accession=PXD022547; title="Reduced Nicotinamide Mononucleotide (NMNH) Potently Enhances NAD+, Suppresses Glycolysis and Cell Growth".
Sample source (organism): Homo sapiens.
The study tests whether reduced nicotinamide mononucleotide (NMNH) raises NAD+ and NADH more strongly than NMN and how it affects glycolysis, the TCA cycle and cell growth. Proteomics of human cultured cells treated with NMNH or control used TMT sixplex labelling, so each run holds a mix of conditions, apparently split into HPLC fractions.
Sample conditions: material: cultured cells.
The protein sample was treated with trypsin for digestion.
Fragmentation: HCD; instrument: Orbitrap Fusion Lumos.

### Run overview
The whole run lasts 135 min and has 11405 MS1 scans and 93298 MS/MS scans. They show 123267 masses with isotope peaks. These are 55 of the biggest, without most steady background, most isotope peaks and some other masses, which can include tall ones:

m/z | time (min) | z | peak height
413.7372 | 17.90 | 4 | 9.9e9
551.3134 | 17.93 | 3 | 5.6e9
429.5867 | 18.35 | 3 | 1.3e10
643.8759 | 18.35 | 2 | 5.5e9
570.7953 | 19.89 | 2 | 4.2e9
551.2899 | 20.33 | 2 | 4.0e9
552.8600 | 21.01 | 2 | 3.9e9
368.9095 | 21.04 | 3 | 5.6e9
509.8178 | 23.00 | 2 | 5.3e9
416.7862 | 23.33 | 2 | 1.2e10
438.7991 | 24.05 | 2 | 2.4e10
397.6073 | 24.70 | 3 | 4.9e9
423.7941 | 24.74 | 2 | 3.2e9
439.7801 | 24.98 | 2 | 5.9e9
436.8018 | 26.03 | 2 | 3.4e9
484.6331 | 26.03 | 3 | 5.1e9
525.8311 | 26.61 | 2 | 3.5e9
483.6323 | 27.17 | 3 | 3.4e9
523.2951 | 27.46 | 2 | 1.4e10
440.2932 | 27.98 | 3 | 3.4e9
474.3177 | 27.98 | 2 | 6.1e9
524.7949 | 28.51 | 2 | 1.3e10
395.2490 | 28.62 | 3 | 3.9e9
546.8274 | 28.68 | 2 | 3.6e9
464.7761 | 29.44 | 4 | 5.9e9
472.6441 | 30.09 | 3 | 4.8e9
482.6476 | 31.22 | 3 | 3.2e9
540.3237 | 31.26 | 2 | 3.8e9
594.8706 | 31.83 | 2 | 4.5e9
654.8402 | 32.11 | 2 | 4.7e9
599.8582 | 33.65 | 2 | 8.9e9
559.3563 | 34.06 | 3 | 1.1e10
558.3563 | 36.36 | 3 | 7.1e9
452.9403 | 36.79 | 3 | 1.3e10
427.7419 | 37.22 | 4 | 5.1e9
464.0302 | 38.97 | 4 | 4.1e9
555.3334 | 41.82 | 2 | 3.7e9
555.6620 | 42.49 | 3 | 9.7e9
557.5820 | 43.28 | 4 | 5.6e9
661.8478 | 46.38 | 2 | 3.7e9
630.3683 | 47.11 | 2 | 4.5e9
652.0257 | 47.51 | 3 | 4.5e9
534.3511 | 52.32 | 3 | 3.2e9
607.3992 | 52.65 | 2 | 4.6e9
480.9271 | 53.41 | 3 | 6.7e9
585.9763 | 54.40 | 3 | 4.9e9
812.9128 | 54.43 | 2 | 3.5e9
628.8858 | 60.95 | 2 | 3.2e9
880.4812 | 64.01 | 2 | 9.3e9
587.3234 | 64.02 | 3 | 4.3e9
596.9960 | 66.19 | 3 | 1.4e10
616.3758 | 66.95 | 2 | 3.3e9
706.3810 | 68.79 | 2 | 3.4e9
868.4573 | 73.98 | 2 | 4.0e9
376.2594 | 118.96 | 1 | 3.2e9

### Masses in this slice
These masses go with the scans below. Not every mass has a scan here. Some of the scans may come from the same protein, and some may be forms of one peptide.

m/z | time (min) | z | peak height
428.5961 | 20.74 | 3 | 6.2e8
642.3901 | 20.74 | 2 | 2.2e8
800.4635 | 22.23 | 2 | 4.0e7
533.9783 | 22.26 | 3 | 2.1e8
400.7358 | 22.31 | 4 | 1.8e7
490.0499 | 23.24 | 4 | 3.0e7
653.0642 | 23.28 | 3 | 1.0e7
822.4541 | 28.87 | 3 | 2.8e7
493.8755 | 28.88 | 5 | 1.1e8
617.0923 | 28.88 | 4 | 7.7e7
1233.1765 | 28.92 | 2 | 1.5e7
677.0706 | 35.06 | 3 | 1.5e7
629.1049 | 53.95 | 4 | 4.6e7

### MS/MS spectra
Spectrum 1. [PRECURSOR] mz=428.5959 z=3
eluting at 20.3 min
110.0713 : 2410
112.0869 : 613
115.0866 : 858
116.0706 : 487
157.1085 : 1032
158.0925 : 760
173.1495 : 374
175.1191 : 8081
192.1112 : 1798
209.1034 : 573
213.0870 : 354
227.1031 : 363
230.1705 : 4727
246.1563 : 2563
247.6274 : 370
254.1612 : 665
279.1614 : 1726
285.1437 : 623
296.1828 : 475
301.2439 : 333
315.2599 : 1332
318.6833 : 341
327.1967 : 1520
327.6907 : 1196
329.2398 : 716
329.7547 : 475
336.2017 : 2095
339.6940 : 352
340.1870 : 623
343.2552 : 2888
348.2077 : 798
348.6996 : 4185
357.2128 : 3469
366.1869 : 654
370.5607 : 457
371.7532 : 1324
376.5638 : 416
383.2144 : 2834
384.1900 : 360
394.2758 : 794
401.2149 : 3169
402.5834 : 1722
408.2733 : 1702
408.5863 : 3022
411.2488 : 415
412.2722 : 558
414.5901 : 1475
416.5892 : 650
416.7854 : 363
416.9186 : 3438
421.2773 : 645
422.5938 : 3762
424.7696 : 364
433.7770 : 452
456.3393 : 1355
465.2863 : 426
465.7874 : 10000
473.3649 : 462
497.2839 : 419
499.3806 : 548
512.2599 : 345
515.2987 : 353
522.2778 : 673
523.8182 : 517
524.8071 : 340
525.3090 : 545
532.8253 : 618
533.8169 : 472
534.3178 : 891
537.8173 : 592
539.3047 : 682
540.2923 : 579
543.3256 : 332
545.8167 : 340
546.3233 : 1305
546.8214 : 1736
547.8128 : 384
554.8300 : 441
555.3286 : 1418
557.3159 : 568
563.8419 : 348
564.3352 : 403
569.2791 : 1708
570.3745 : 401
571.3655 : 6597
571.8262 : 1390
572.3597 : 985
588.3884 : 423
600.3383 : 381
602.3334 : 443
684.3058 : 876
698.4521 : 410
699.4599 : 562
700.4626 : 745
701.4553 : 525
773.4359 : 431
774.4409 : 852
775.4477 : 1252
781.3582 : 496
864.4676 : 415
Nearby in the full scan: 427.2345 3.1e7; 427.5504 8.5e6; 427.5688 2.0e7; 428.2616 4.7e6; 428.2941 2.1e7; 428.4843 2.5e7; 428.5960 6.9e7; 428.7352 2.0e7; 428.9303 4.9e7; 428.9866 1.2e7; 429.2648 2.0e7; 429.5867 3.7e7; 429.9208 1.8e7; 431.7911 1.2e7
Peak annotations: 175.12 y1 +R, 401.21 y3 +PE, 557.32 y4 +R, 279.16 y4^2, 357.21 y5^2 +R, 343.26 b1 +[+229.1629]-I, 456.34 b2 +I, 571.37 b3 +D, 157.11 y1-H2O, 158.09 y1-NH3, 384.19 y3-NH3, 539.30 y4-H2O, 540.29 y4-NH3, 348.21 y5-H2O^2, 348.70 y5-NH3^2, 433.78 b5-NH3^2, 546.82 b7-NH3^2, 315.26 a1, 422.59 prec-H2O^3, 112.09 Imm-R-NH3, 230.17 whole tag
Rank 1: [+229.1629]-IIDRRPER (99%)

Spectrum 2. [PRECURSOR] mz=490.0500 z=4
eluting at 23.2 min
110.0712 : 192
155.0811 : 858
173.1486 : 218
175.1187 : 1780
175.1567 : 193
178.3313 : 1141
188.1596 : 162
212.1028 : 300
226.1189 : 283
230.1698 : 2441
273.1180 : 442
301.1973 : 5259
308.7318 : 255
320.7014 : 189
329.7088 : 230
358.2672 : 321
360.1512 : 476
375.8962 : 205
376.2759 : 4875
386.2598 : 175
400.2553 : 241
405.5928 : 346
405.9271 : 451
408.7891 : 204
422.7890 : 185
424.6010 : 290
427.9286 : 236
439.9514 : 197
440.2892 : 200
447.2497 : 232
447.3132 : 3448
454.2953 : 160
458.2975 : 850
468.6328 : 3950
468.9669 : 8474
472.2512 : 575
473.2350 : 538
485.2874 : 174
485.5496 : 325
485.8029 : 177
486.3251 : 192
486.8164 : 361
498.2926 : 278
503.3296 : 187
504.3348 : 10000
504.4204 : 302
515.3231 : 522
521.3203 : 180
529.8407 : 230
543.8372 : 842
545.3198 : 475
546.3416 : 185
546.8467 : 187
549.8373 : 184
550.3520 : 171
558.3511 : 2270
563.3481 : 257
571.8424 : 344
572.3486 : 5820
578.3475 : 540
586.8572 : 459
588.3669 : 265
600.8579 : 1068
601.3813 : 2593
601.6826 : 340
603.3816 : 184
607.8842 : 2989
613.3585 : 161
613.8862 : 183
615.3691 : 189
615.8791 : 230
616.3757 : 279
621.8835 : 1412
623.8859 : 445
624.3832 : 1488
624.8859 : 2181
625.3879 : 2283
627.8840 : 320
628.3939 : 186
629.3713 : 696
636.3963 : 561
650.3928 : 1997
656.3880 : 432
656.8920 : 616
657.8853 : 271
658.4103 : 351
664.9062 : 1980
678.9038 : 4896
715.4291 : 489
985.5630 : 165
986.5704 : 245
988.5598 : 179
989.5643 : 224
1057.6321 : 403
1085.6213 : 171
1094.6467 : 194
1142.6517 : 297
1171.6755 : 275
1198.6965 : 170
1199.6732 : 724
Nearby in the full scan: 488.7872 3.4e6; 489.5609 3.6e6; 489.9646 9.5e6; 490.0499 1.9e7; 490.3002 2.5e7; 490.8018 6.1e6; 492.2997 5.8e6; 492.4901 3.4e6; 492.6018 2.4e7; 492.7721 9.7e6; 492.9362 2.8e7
Peak annotations: 376.28 y1 +K[+229.1629], 447.31 y2 +A, 504.33 y3 +G, 601.38 y4 +P, 301.20 y4^2, 658.41 y5 +G, 329.71 y5^2, 715.43 y6 +G, 985.56 y10, 358.27 b2^2 +K[+229.1629]K[+229.1629], 422.79 b3^2 +E, 486.82 b5^2 +AG, 515.32 b6^2 +G, 543.84 b7^2 +G, 572.35 b8^2 +G, 621.88 b9^2 +V, 650.39 b10^2 +G, 678.90 b11^2 +G, 485.29 b12^3 +P, 486.33 y3-H2O, 563.35 b8-H2O^2, 485.55 prec-H2O^4, 155.08 internal GP, 212.10 internal GGP, 226.12 internal PGA, 615.37 internal K[+229.1629]EAG, 230.17 whole tag, 485.80 prec-H2O^4 M+1
Rank 1: K[+229.1629]K[+229.1629]EAGGGGVGGPGAK[+229.1629] (55%); [+229.1629]-KK[+229.1629]EAGGGGVGGPGAK[+229.1629] (45%)

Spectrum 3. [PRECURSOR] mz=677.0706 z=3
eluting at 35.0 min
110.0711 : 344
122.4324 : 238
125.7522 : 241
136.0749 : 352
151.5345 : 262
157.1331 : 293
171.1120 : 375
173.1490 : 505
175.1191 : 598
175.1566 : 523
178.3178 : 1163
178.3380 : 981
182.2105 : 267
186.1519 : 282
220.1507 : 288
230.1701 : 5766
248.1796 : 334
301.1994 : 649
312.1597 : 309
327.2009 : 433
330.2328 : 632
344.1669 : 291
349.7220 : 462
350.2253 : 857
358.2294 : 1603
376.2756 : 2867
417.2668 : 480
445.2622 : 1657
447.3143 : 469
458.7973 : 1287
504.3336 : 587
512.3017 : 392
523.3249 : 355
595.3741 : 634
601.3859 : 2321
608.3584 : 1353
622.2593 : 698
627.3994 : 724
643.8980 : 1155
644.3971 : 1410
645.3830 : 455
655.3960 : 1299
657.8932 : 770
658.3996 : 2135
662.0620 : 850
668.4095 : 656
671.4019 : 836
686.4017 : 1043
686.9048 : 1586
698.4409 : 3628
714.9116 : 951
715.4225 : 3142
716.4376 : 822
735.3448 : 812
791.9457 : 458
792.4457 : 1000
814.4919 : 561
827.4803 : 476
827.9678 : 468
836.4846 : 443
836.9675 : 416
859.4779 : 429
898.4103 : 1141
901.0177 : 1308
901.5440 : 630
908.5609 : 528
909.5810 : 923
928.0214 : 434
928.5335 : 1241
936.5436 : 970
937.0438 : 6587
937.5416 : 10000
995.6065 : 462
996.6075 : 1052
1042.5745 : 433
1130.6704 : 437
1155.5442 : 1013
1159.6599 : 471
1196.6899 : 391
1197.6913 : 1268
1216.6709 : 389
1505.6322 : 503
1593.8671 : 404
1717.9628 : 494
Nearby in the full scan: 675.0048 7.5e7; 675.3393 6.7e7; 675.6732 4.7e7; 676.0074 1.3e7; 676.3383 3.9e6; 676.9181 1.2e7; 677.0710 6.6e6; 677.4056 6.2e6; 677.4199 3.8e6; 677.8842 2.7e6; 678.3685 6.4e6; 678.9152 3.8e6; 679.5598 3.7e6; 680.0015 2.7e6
Peak annotations: 376.28 y1 +K[+229.1629], 447.31 y2 +A, 504.33 y3 +G, 601.39 y4 +P, 301.20 y4^2, 658.40 y5 +G, 715.42 y6 +G, 814.49 y7 +V, 928.53 y9 +GG, 1042.57 y11 +GG, 458.80 b3^2 +[+229.1629]-K[+72.0211]K[+229.1629]E, 608.36 b8^2, 657.89 b9^2 +V, 686.40 b10^2 +G, 714.91 b11^2 +G, 791.95 b13^2 +PG, 827.48 b14^2 +A, 1197.69 b8-H2O, 671.40 prec-NH3^3, 230.17 whole tag, 686.90 b10^2 M+1
Rank 1: [+229.1629]-K[+72.0211]K[+229.1629]EAGGGGVGGPGAK[+229.1629] (70%)

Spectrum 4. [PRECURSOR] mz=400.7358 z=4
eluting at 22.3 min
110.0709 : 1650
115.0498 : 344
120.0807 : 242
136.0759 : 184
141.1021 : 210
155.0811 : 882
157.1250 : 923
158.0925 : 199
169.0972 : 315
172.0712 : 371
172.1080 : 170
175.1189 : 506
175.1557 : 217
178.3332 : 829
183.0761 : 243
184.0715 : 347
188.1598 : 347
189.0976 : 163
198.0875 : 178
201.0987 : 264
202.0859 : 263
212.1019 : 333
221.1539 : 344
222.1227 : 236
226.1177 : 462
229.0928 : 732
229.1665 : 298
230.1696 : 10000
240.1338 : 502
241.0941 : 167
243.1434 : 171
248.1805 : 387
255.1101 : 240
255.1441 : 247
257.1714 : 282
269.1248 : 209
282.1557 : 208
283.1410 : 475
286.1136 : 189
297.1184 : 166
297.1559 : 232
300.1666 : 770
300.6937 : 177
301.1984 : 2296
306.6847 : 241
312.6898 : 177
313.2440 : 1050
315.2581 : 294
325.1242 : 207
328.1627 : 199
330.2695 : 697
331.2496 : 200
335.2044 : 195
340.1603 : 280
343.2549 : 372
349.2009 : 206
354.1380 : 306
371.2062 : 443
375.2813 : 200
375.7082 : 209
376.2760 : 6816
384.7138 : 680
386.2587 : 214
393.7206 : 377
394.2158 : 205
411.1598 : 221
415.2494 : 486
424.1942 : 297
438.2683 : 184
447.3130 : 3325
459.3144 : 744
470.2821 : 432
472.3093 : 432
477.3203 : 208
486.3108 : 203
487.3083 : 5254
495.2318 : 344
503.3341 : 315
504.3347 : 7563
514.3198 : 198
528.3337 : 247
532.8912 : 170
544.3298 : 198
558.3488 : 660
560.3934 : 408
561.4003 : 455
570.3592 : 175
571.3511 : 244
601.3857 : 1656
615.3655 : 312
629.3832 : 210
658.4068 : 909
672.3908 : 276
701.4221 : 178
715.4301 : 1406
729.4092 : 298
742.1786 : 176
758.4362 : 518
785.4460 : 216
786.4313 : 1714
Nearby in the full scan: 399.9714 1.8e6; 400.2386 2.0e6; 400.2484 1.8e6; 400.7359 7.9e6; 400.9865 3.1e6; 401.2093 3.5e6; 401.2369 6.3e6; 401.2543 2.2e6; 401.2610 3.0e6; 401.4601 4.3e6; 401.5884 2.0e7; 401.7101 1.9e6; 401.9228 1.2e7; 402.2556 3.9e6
Peak annotations: 376.28 y1 +K[+229.1629], 447.31 y2 +A, 504.33 y3 +G, 601.39 y4 +P, 301.20 y4^2, 658.41 y5 +G, 715.43 y6 +G, 487.31 b2 +K[+229.1629]E, 558.35 b3 +A, 615.37 b4 +G, 672.39 b5 +G, 729.41 b6 +G, 786.43 b7 +G, 393.72 b7^2, 470.28 b2-NH3, 384.71 b7-H2O^2, 330.27 a1, 459.31 a2, 758.44 a7, 115.05 internal GG, 155.08 internal GP, 172.07 internal GGG, 212.10 internal GGP, 226.12 internal PGA, 229.09 internal GGGG, 269.12 internal GGPG, 283.14 internal GPGA, 230.17 whole tag
Rank 1: K[+229.1629]EAGGGGVGGPGAK[+229.1629] (99%)

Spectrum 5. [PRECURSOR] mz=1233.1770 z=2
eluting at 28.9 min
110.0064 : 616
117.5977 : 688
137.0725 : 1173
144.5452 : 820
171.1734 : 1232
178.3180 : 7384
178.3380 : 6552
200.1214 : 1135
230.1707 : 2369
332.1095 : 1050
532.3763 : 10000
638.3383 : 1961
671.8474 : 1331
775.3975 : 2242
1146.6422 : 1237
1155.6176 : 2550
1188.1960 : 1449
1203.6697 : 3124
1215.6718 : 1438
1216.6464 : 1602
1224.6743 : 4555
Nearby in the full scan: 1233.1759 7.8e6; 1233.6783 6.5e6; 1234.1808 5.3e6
Peak annotations: 532.38 y2 +K[+229.1629]R, 638.34 b4, 775.40 b5 +H, 1224.67 prec-NH3^2, 230.17 whole tag
Rank 1: [+229.1629]-SSFSHYSGLK[+229.1629]HEDK[+229.1629]R (60%)

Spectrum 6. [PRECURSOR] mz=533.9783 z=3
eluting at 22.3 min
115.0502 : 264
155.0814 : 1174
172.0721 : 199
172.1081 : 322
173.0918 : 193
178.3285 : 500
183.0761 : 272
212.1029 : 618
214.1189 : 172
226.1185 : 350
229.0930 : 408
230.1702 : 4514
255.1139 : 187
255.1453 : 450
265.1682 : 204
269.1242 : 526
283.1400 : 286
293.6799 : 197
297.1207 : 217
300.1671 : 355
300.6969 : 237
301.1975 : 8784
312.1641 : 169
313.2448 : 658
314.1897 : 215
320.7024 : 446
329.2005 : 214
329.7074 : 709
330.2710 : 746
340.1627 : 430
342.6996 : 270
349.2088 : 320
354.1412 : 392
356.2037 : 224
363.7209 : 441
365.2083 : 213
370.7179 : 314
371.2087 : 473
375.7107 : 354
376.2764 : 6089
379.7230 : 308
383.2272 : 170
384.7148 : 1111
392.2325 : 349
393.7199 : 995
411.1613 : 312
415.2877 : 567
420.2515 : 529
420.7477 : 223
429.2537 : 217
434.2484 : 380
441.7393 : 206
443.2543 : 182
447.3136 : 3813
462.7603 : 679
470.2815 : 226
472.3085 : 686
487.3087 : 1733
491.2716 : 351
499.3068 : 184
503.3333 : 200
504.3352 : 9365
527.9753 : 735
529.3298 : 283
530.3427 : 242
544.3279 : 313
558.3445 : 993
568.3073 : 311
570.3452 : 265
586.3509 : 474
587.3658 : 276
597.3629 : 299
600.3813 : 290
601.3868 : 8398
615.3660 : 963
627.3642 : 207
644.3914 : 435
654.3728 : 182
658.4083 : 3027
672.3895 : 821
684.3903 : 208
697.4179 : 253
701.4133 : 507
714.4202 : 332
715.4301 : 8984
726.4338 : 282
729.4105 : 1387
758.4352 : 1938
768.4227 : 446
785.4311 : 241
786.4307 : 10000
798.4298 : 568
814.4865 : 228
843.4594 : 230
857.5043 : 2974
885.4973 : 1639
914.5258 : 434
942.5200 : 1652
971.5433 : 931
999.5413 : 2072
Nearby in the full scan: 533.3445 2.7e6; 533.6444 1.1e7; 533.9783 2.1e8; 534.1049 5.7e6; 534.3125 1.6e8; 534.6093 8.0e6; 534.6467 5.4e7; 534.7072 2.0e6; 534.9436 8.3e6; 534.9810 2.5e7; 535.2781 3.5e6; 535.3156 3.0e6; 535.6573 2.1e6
The same neutral mass as scan 4, at another charge and at about the same time. Recurring here: scan 4's b7^2, y1, y2, y3, y4, y4^2, y5 and y6.
Peak annotations: 376.28 y1 +K[+229.1629], 447.31 y2 +A, 504.34 y3 +G, 601.39 y4 +P, 301.20 y4^2, 658.41 y5 +G, 329.71 y5^2, 715.43 y6 +G, 487.31 b2 +K[+229.1629]E, 558.34 b3 +A, 615.37 b4 +G, 672.39 b5 +G, 729.41 b6 +G, 365.21 b6^2, 786.43 b7 +G, 393.72 b7^2, 885.50 b8 +V, 443.25 b8^2, 942.52 b9 +G, 999.54 b10 +G, 470.28 b2-NH3, 597.36 b4-H2O, 654.37 b5-H2O, 356.20 b6-H2O^2, 768.42 b7-H2O, 384.71 b7-H2O^2, 434.25 b8-H2O^2, 462.76 b9-H2O^2, 491.27 b10-H2O^2, 568.31 b12-H2O^2, 330.27 a1, 644.39 a5, 701.41 a6, 758.44 a7, 857.50 a8, 914.53 a9, 971.54 a10, 527.98 prec-H2O^3, 115.05 internal GG, 155.08 internal GP, 172.07 internal GGG, 212.10 internal GGP, 214.12 internal GGV, 226.12 internal PGA, 229.09 internal GGGG, 269.12 internal GGPG, 283.14 internal GPGA, 230.17 whole tag
Rank 1: K[+229.1629]EAGGGGVGGPGAK[+229.1629] (98%)

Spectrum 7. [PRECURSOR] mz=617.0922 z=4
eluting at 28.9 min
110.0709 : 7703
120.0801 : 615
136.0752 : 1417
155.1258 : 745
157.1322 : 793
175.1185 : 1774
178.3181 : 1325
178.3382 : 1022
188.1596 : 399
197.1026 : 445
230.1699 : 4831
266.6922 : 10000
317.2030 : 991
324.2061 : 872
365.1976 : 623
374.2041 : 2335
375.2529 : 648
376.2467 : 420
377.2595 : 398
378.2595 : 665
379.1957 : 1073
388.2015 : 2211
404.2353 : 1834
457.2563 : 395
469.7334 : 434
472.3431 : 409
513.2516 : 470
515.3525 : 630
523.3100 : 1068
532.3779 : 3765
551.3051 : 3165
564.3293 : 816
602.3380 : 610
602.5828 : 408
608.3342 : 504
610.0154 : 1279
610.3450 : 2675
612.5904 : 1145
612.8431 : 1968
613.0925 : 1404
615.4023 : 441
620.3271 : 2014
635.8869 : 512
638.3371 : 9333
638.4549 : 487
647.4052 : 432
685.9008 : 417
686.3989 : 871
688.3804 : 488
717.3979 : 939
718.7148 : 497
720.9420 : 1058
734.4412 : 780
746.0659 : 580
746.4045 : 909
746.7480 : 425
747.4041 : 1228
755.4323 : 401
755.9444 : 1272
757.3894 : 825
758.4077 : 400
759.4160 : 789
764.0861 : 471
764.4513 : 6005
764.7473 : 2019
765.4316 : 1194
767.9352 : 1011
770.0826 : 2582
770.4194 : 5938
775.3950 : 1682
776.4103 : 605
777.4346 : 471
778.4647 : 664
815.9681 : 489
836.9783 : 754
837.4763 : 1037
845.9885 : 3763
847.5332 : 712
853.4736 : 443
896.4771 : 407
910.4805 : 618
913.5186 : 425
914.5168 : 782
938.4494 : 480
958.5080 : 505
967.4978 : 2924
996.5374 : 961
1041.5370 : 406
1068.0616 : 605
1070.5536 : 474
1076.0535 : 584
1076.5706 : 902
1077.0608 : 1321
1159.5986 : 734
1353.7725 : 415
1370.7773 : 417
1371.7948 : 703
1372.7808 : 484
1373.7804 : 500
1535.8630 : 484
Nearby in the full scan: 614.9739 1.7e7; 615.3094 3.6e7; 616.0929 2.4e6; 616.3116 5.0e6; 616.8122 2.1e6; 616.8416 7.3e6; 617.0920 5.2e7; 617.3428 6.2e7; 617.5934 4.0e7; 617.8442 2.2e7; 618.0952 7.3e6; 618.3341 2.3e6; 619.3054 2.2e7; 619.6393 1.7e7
Peak annotations: 175.12 y1 +R, 532.38 y2 +K[+229.1629], 266.69 y2^2, 647.41 y3 +D, 324.21 y3^2, 457.26 y5^2 +HE, 635.89 y6^2 +K[+229.1629], 720.94 y8^2 +GL, 764.45 y9^2 +S, 845.99 y10^2 +Y, 564.33 y10^3, 914.52 y11^2 +H, 610.02 y11^3, 317.20 b1 +[+229.1629]-S, 404.24 b2 +S, 551.31 b3 +F, 638.34 b4 +S, 775.40 b5 +H, 388.20 b5^2, 469.73 b6^2 +Y, 513.25 b7^2 +S, 967.50 b13^2, 515.35 y2-NH3, 759.42 y4-NH3, 896.48 y5-NH3, 755.94 y9-NH3^2, 836.98 y10-H2O^2, 837.48 y10-NH3^2, 620.33 b4-H2O, 757.39 b5-H2O, 379.20 b5-H2O^2, 523.31 a3, 610.35 a4, 747.40 a5, 612.59 prec-H2O^4, 612.84 prec-NH3^4, 602.34 internal EDK[+229.1629], 615.40 internal SGLK[+229.1629], 110.07 Imm-H, 120.08 Imm-F, 136.08 Imm-Y, 230.17 whole tag, 613.09 prec-NH3^4 M+1
Rank 1: [+229.1629]-SSFSHYSGLK[+229.1629]HEDK[+229.1629]R (99%)

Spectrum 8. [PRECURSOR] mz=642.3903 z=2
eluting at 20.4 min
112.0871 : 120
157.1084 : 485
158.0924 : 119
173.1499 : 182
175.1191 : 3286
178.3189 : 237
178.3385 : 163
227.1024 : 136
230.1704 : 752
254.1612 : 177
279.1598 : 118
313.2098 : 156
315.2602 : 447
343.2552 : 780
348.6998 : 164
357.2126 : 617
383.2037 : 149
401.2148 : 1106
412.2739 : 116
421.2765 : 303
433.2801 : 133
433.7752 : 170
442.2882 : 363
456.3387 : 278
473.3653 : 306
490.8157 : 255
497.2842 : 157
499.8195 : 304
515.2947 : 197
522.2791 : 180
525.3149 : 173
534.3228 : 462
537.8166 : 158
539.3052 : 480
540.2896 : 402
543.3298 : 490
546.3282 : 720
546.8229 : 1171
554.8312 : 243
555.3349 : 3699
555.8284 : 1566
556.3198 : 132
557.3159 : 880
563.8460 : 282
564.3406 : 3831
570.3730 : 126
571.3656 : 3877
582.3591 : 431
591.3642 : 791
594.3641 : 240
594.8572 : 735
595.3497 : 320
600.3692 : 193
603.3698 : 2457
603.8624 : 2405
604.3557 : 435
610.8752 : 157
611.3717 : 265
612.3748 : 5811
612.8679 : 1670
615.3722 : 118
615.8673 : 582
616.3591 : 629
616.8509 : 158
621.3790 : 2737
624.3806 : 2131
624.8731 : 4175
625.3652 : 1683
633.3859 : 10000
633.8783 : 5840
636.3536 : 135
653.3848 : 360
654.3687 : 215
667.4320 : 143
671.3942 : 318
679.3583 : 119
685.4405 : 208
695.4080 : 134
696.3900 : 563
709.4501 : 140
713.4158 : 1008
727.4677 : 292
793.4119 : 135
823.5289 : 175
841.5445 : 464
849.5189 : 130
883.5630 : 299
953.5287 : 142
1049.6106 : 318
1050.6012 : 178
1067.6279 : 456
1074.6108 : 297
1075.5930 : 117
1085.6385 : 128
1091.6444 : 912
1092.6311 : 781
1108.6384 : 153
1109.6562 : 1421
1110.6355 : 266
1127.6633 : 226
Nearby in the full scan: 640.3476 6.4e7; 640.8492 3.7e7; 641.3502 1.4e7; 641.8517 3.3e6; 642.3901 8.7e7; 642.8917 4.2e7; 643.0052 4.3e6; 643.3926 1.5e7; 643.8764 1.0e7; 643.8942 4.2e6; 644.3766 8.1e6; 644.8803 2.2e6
The same neutral mass as scan 1, at another charge and at about the same time. Recurring here: that scan's b1, b2, b3, y1, y3, y4, y4^2 and y5^2.
Peak annotations: 175.12 y1 +R, 401.21 y3 +PE, 557.32 y4 +R, 279.16 y4^2, 713.42 y5 +R, 357.21 y5^2, 343.26 b1 +[+229.1629]-I, 456.34 b2 +I, 571.37 b3 +D, 727.47 b4 +R, 883.56 b5 +R, 442.29 b5^2, 490.82 b6^2 +P, 1109.66 b7 +E, 555.33 b7^2, 157.11 y1-H2O, 158.09 y1-NH3, 383.20 y3-H2O, 539.31 y4-H2O, 540.29 y4-NH3, 695.41 y5-H2O, 696.39 y5-NH3, 348.70 y5-NH3^2, 709.45 b4-H2O, 433.28 b5-H2O^2, 433.78 b5-NH3^2, 1091.64 b7-H2O, 1092.63 b7-NH3, 546.33 b7-H2O^2, 546.82 b7-NH3^2, 315.26 a1, 633.39 prec-H2O^2, 633.88 prec-NH3^2, 227.10 internal PE, 254.16 internal RP, 313.21 internal RR, 112.09 Imm-R-NH3, 230.17 whole tag
Rank 1: [+229.1629]-IIDRRPER (99%)

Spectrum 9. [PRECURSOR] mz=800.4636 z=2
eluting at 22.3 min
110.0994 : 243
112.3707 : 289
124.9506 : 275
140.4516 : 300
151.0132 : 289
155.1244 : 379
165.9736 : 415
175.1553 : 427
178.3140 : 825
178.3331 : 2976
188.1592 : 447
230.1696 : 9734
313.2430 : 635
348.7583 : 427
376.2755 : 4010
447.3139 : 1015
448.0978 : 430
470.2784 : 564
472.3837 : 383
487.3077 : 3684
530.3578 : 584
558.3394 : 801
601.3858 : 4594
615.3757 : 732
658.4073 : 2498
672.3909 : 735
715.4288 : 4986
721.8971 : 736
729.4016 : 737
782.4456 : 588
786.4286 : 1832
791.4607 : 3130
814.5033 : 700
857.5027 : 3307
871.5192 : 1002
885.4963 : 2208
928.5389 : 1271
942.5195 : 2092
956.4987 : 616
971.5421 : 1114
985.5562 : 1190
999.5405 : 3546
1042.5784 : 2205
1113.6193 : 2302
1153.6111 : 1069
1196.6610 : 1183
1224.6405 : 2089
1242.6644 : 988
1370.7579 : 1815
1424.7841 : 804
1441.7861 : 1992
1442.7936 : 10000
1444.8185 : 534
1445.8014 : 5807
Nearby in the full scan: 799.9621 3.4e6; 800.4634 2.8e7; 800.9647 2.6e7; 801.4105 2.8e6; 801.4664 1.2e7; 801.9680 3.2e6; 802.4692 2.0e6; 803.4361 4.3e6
Same neutral mass as scan 6, at another charge and at about the same time. The peaks in common include that scan's b8, b9, b10, y1, y2, y4, y5 and y6.
Peak annotations: 376.28 y1 +K[+229.1629], 447.31 y2 +A, 601.39 y4 +PG, 658.41 y5 +G, 715.43 y6 +G, 814.50 y7 +V, 871.52 y8 +G, 928.54 y9 +G, 985.56 y10 +G, 1042.58 y11 +G, 1113.62 y12 +A, 1242.66 y13 +E, 487.31 b2 +K[+229.1629]E, 558.34 b3 +A, 672.39 b5 +GG, 729.40 b6 +G, 786.43 b7 +G, 885.50 b8 +V, 942.52 b9 +G, 999.54 b10 +G, 1153.61 b12 +PG, 1224.64 b13 +A, 470.28 b2-NH3, 857.50 a8, 971.54 a10, 1196.66 a13, 791.46 prec-H2O^2, 230.17 whole tag
Rank 1: K[+229.1629]EAGGGGVGGPGAK[+229.1629] (98%)

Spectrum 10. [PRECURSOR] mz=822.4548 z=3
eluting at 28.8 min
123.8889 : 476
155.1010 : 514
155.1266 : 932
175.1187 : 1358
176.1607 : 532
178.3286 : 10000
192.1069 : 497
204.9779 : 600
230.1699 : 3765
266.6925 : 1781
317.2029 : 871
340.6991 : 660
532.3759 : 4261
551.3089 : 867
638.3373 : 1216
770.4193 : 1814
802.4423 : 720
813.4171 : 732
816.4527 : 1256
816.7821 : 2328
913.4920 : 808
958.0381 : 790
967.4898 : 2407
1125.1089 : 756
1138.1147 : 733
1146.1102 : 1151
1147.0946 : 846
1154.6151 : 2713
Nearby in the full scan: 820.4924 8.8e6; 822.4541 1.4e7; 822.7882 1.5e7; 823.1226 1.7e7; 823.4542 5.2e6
The same neutral mass as scan 7, at another charge and at about the same time. Recurring here: that scan's b1, b3, b4, b13^2, y1, y2 and y2^2.
Peak annotations: 175.12 y1 +R, 532.38 y2 +K[+229.1629], 266.69 y2^2, 913.49 y5 +HED, 958.04 y12^2, 317.20 b1 +[+229.1629]-S, 551.31 b3 +SF, 638.34 b4 +S, 967.49 b13^2, 1146.11 b14^2 +K[+229.1629], 816.45 prec-H2O^3, 816.78 prec-NH3^3, 230.17 whole tag
Rank 1: [+229.1629]-SSFSHYSGLK[+229.1629]HEDK[+229.1629]R (90%)

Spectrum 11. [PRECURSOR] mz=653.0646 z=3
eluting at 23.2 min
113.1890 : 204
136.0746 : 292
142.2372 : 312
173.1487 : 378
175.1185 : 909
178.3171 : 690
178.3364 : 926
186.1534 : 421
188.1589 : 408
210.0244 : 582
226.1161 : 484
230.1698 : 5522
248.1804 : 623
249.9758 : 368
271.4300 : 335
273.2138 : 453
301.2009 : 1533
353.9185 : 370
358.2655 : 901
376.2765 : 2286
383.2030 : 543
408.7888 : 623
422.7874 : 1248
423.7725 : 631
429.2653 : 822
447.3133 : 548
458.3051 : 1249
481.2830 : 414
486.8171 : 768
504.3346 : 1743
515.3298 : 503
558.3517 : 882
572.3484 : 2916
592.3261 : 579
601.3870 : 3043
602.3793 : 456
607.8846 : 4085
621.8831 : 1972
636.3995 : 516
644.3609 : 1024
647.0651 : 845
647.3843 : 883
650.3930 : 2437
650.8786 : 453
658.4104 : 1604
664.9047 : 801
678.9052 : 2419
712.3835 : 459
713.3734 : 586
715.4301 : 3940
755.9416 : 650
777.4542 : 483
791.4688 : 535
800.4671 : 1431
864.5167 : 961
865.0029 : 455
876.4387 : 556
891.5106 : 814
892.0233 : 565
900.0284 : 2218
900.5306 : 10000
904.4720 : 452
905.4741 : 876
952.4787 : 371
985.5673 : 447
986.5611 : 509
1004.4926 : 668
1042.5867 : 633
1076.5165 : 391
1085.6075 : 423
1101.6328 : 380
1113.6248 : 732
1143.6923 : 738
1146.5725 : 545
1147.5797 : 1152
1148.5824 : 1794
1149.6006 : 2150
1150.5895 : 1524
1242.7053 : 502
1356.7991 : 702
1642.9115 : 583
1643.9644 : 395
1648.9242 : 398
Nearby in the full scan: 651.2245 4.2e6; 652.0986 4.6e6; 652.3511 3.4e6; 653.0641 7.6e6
Relative to scan 4, the neutral mass is about 357.26 Da heavier. Recurring here: that scan's y1, y2, y3, y4, y4^2, y5 and y6. Moved by the same mass, divided by the ion's charge: scan 4's b7 to 1143.69 (b8 here), b7^2 to 572.35 (b8^2 here).
Peak annotations: 376.28 y1 +K[+229.1629], 447.31 y2 +A, 504.33 y3 +G, 601.39 y4 +P, 301.20 y4^2, 658.41 y5 +G, 715.43 y6 +G, 985.57 y10, 1042.59 y11 +G, 1113.62 y12 +A, 800.47 y14^2 +K[+229.1629]E, 358.27 b1 +[+229.1629]-K, 422.79 b3^2 +K[+229.1629]E, 458.31 b4^2 +A, 486.82 b5^2 +G, 515.33 b6^2 +G, 1143.69 b8 +GG, 572.35 b8^2, 621.88 b9^2 +V, 650.39 b10^2 +G, 1356.80 b11 +G, 678.91 b11^2, 755.94 b13^2 +PG, 647.07 prec-H2O^3, 647.38 prec-NH3^3, 230.17 whole tag
Rank 1: [+229.1629]-KK[+229.1629]EAGGGGVGGPGAK[+229.1629] (95%)

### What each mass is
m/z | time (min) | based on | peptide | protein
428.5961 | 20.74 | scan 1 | [+229.1629]-IIDRRPER | SERBP1
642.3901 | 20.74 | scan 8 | [+229.1629]-IIDRRPER | SERBP1
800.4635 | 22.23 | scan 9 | K[+229.1629]EAGGGGVGGPGAK[+229.1629] | SERBP1
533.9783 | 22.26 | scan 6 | K[+229.1629]EAGGGGVGGPGAK[+229.1629] | SERBP1
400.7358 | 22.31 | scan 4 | K[+229.1629]EAGGGGVGGPGAK[+229.1629] | SERBP1
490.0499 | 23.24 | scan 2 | K[+229.1629]K[+229.1629]EAGGGGVGGPGAK[+229.1629] (site uncertain) | SERBP1
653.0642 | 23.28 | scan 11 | [+229.1629]-KK[+229.1629]EAGGGGVGGPGAK[+229.1629] | SERBP1
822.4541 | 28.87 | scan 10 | [+229.1629]-SSFSHYSGLK[+229.1629]HEDK[+229.1629]R | SERBP1
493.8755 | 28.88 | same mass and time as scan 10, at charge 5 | [+229.1629]-SSFSHYSGLK[+229.1629]HEDK[+229.1629]R | SERBP1
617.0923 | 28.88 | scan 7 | [+229.1629]-SSFSHYSGLK[+229.1629]HEDK[+229.1629]R | SERBP1
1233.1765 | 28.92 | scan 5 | [+229.1629]-SSFSHYSGLK[+229.1629]HEDK[+229.1629]R (uncertain) | SERBP1, if the peptide is right
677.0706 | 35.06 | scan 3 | [+229.1629]-K[+72.0211]K[+229.1629]EAGGGGVGGPGAK[+229.1629] (uncertain) | SERBP1, if the peptide is right
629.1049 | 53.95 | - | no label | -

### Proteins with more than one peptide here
- Scans 1, 2, 4, 6, 7, 8, 9, 10 and 11: 4 peptides of SERPINE1 mRNA-binding protein 1 (SERBP1, Q8NC51). These scans cover residues 38-52, 123-130 and 202-216 of its 408 residues. Scans 3 and 5 may belong here too.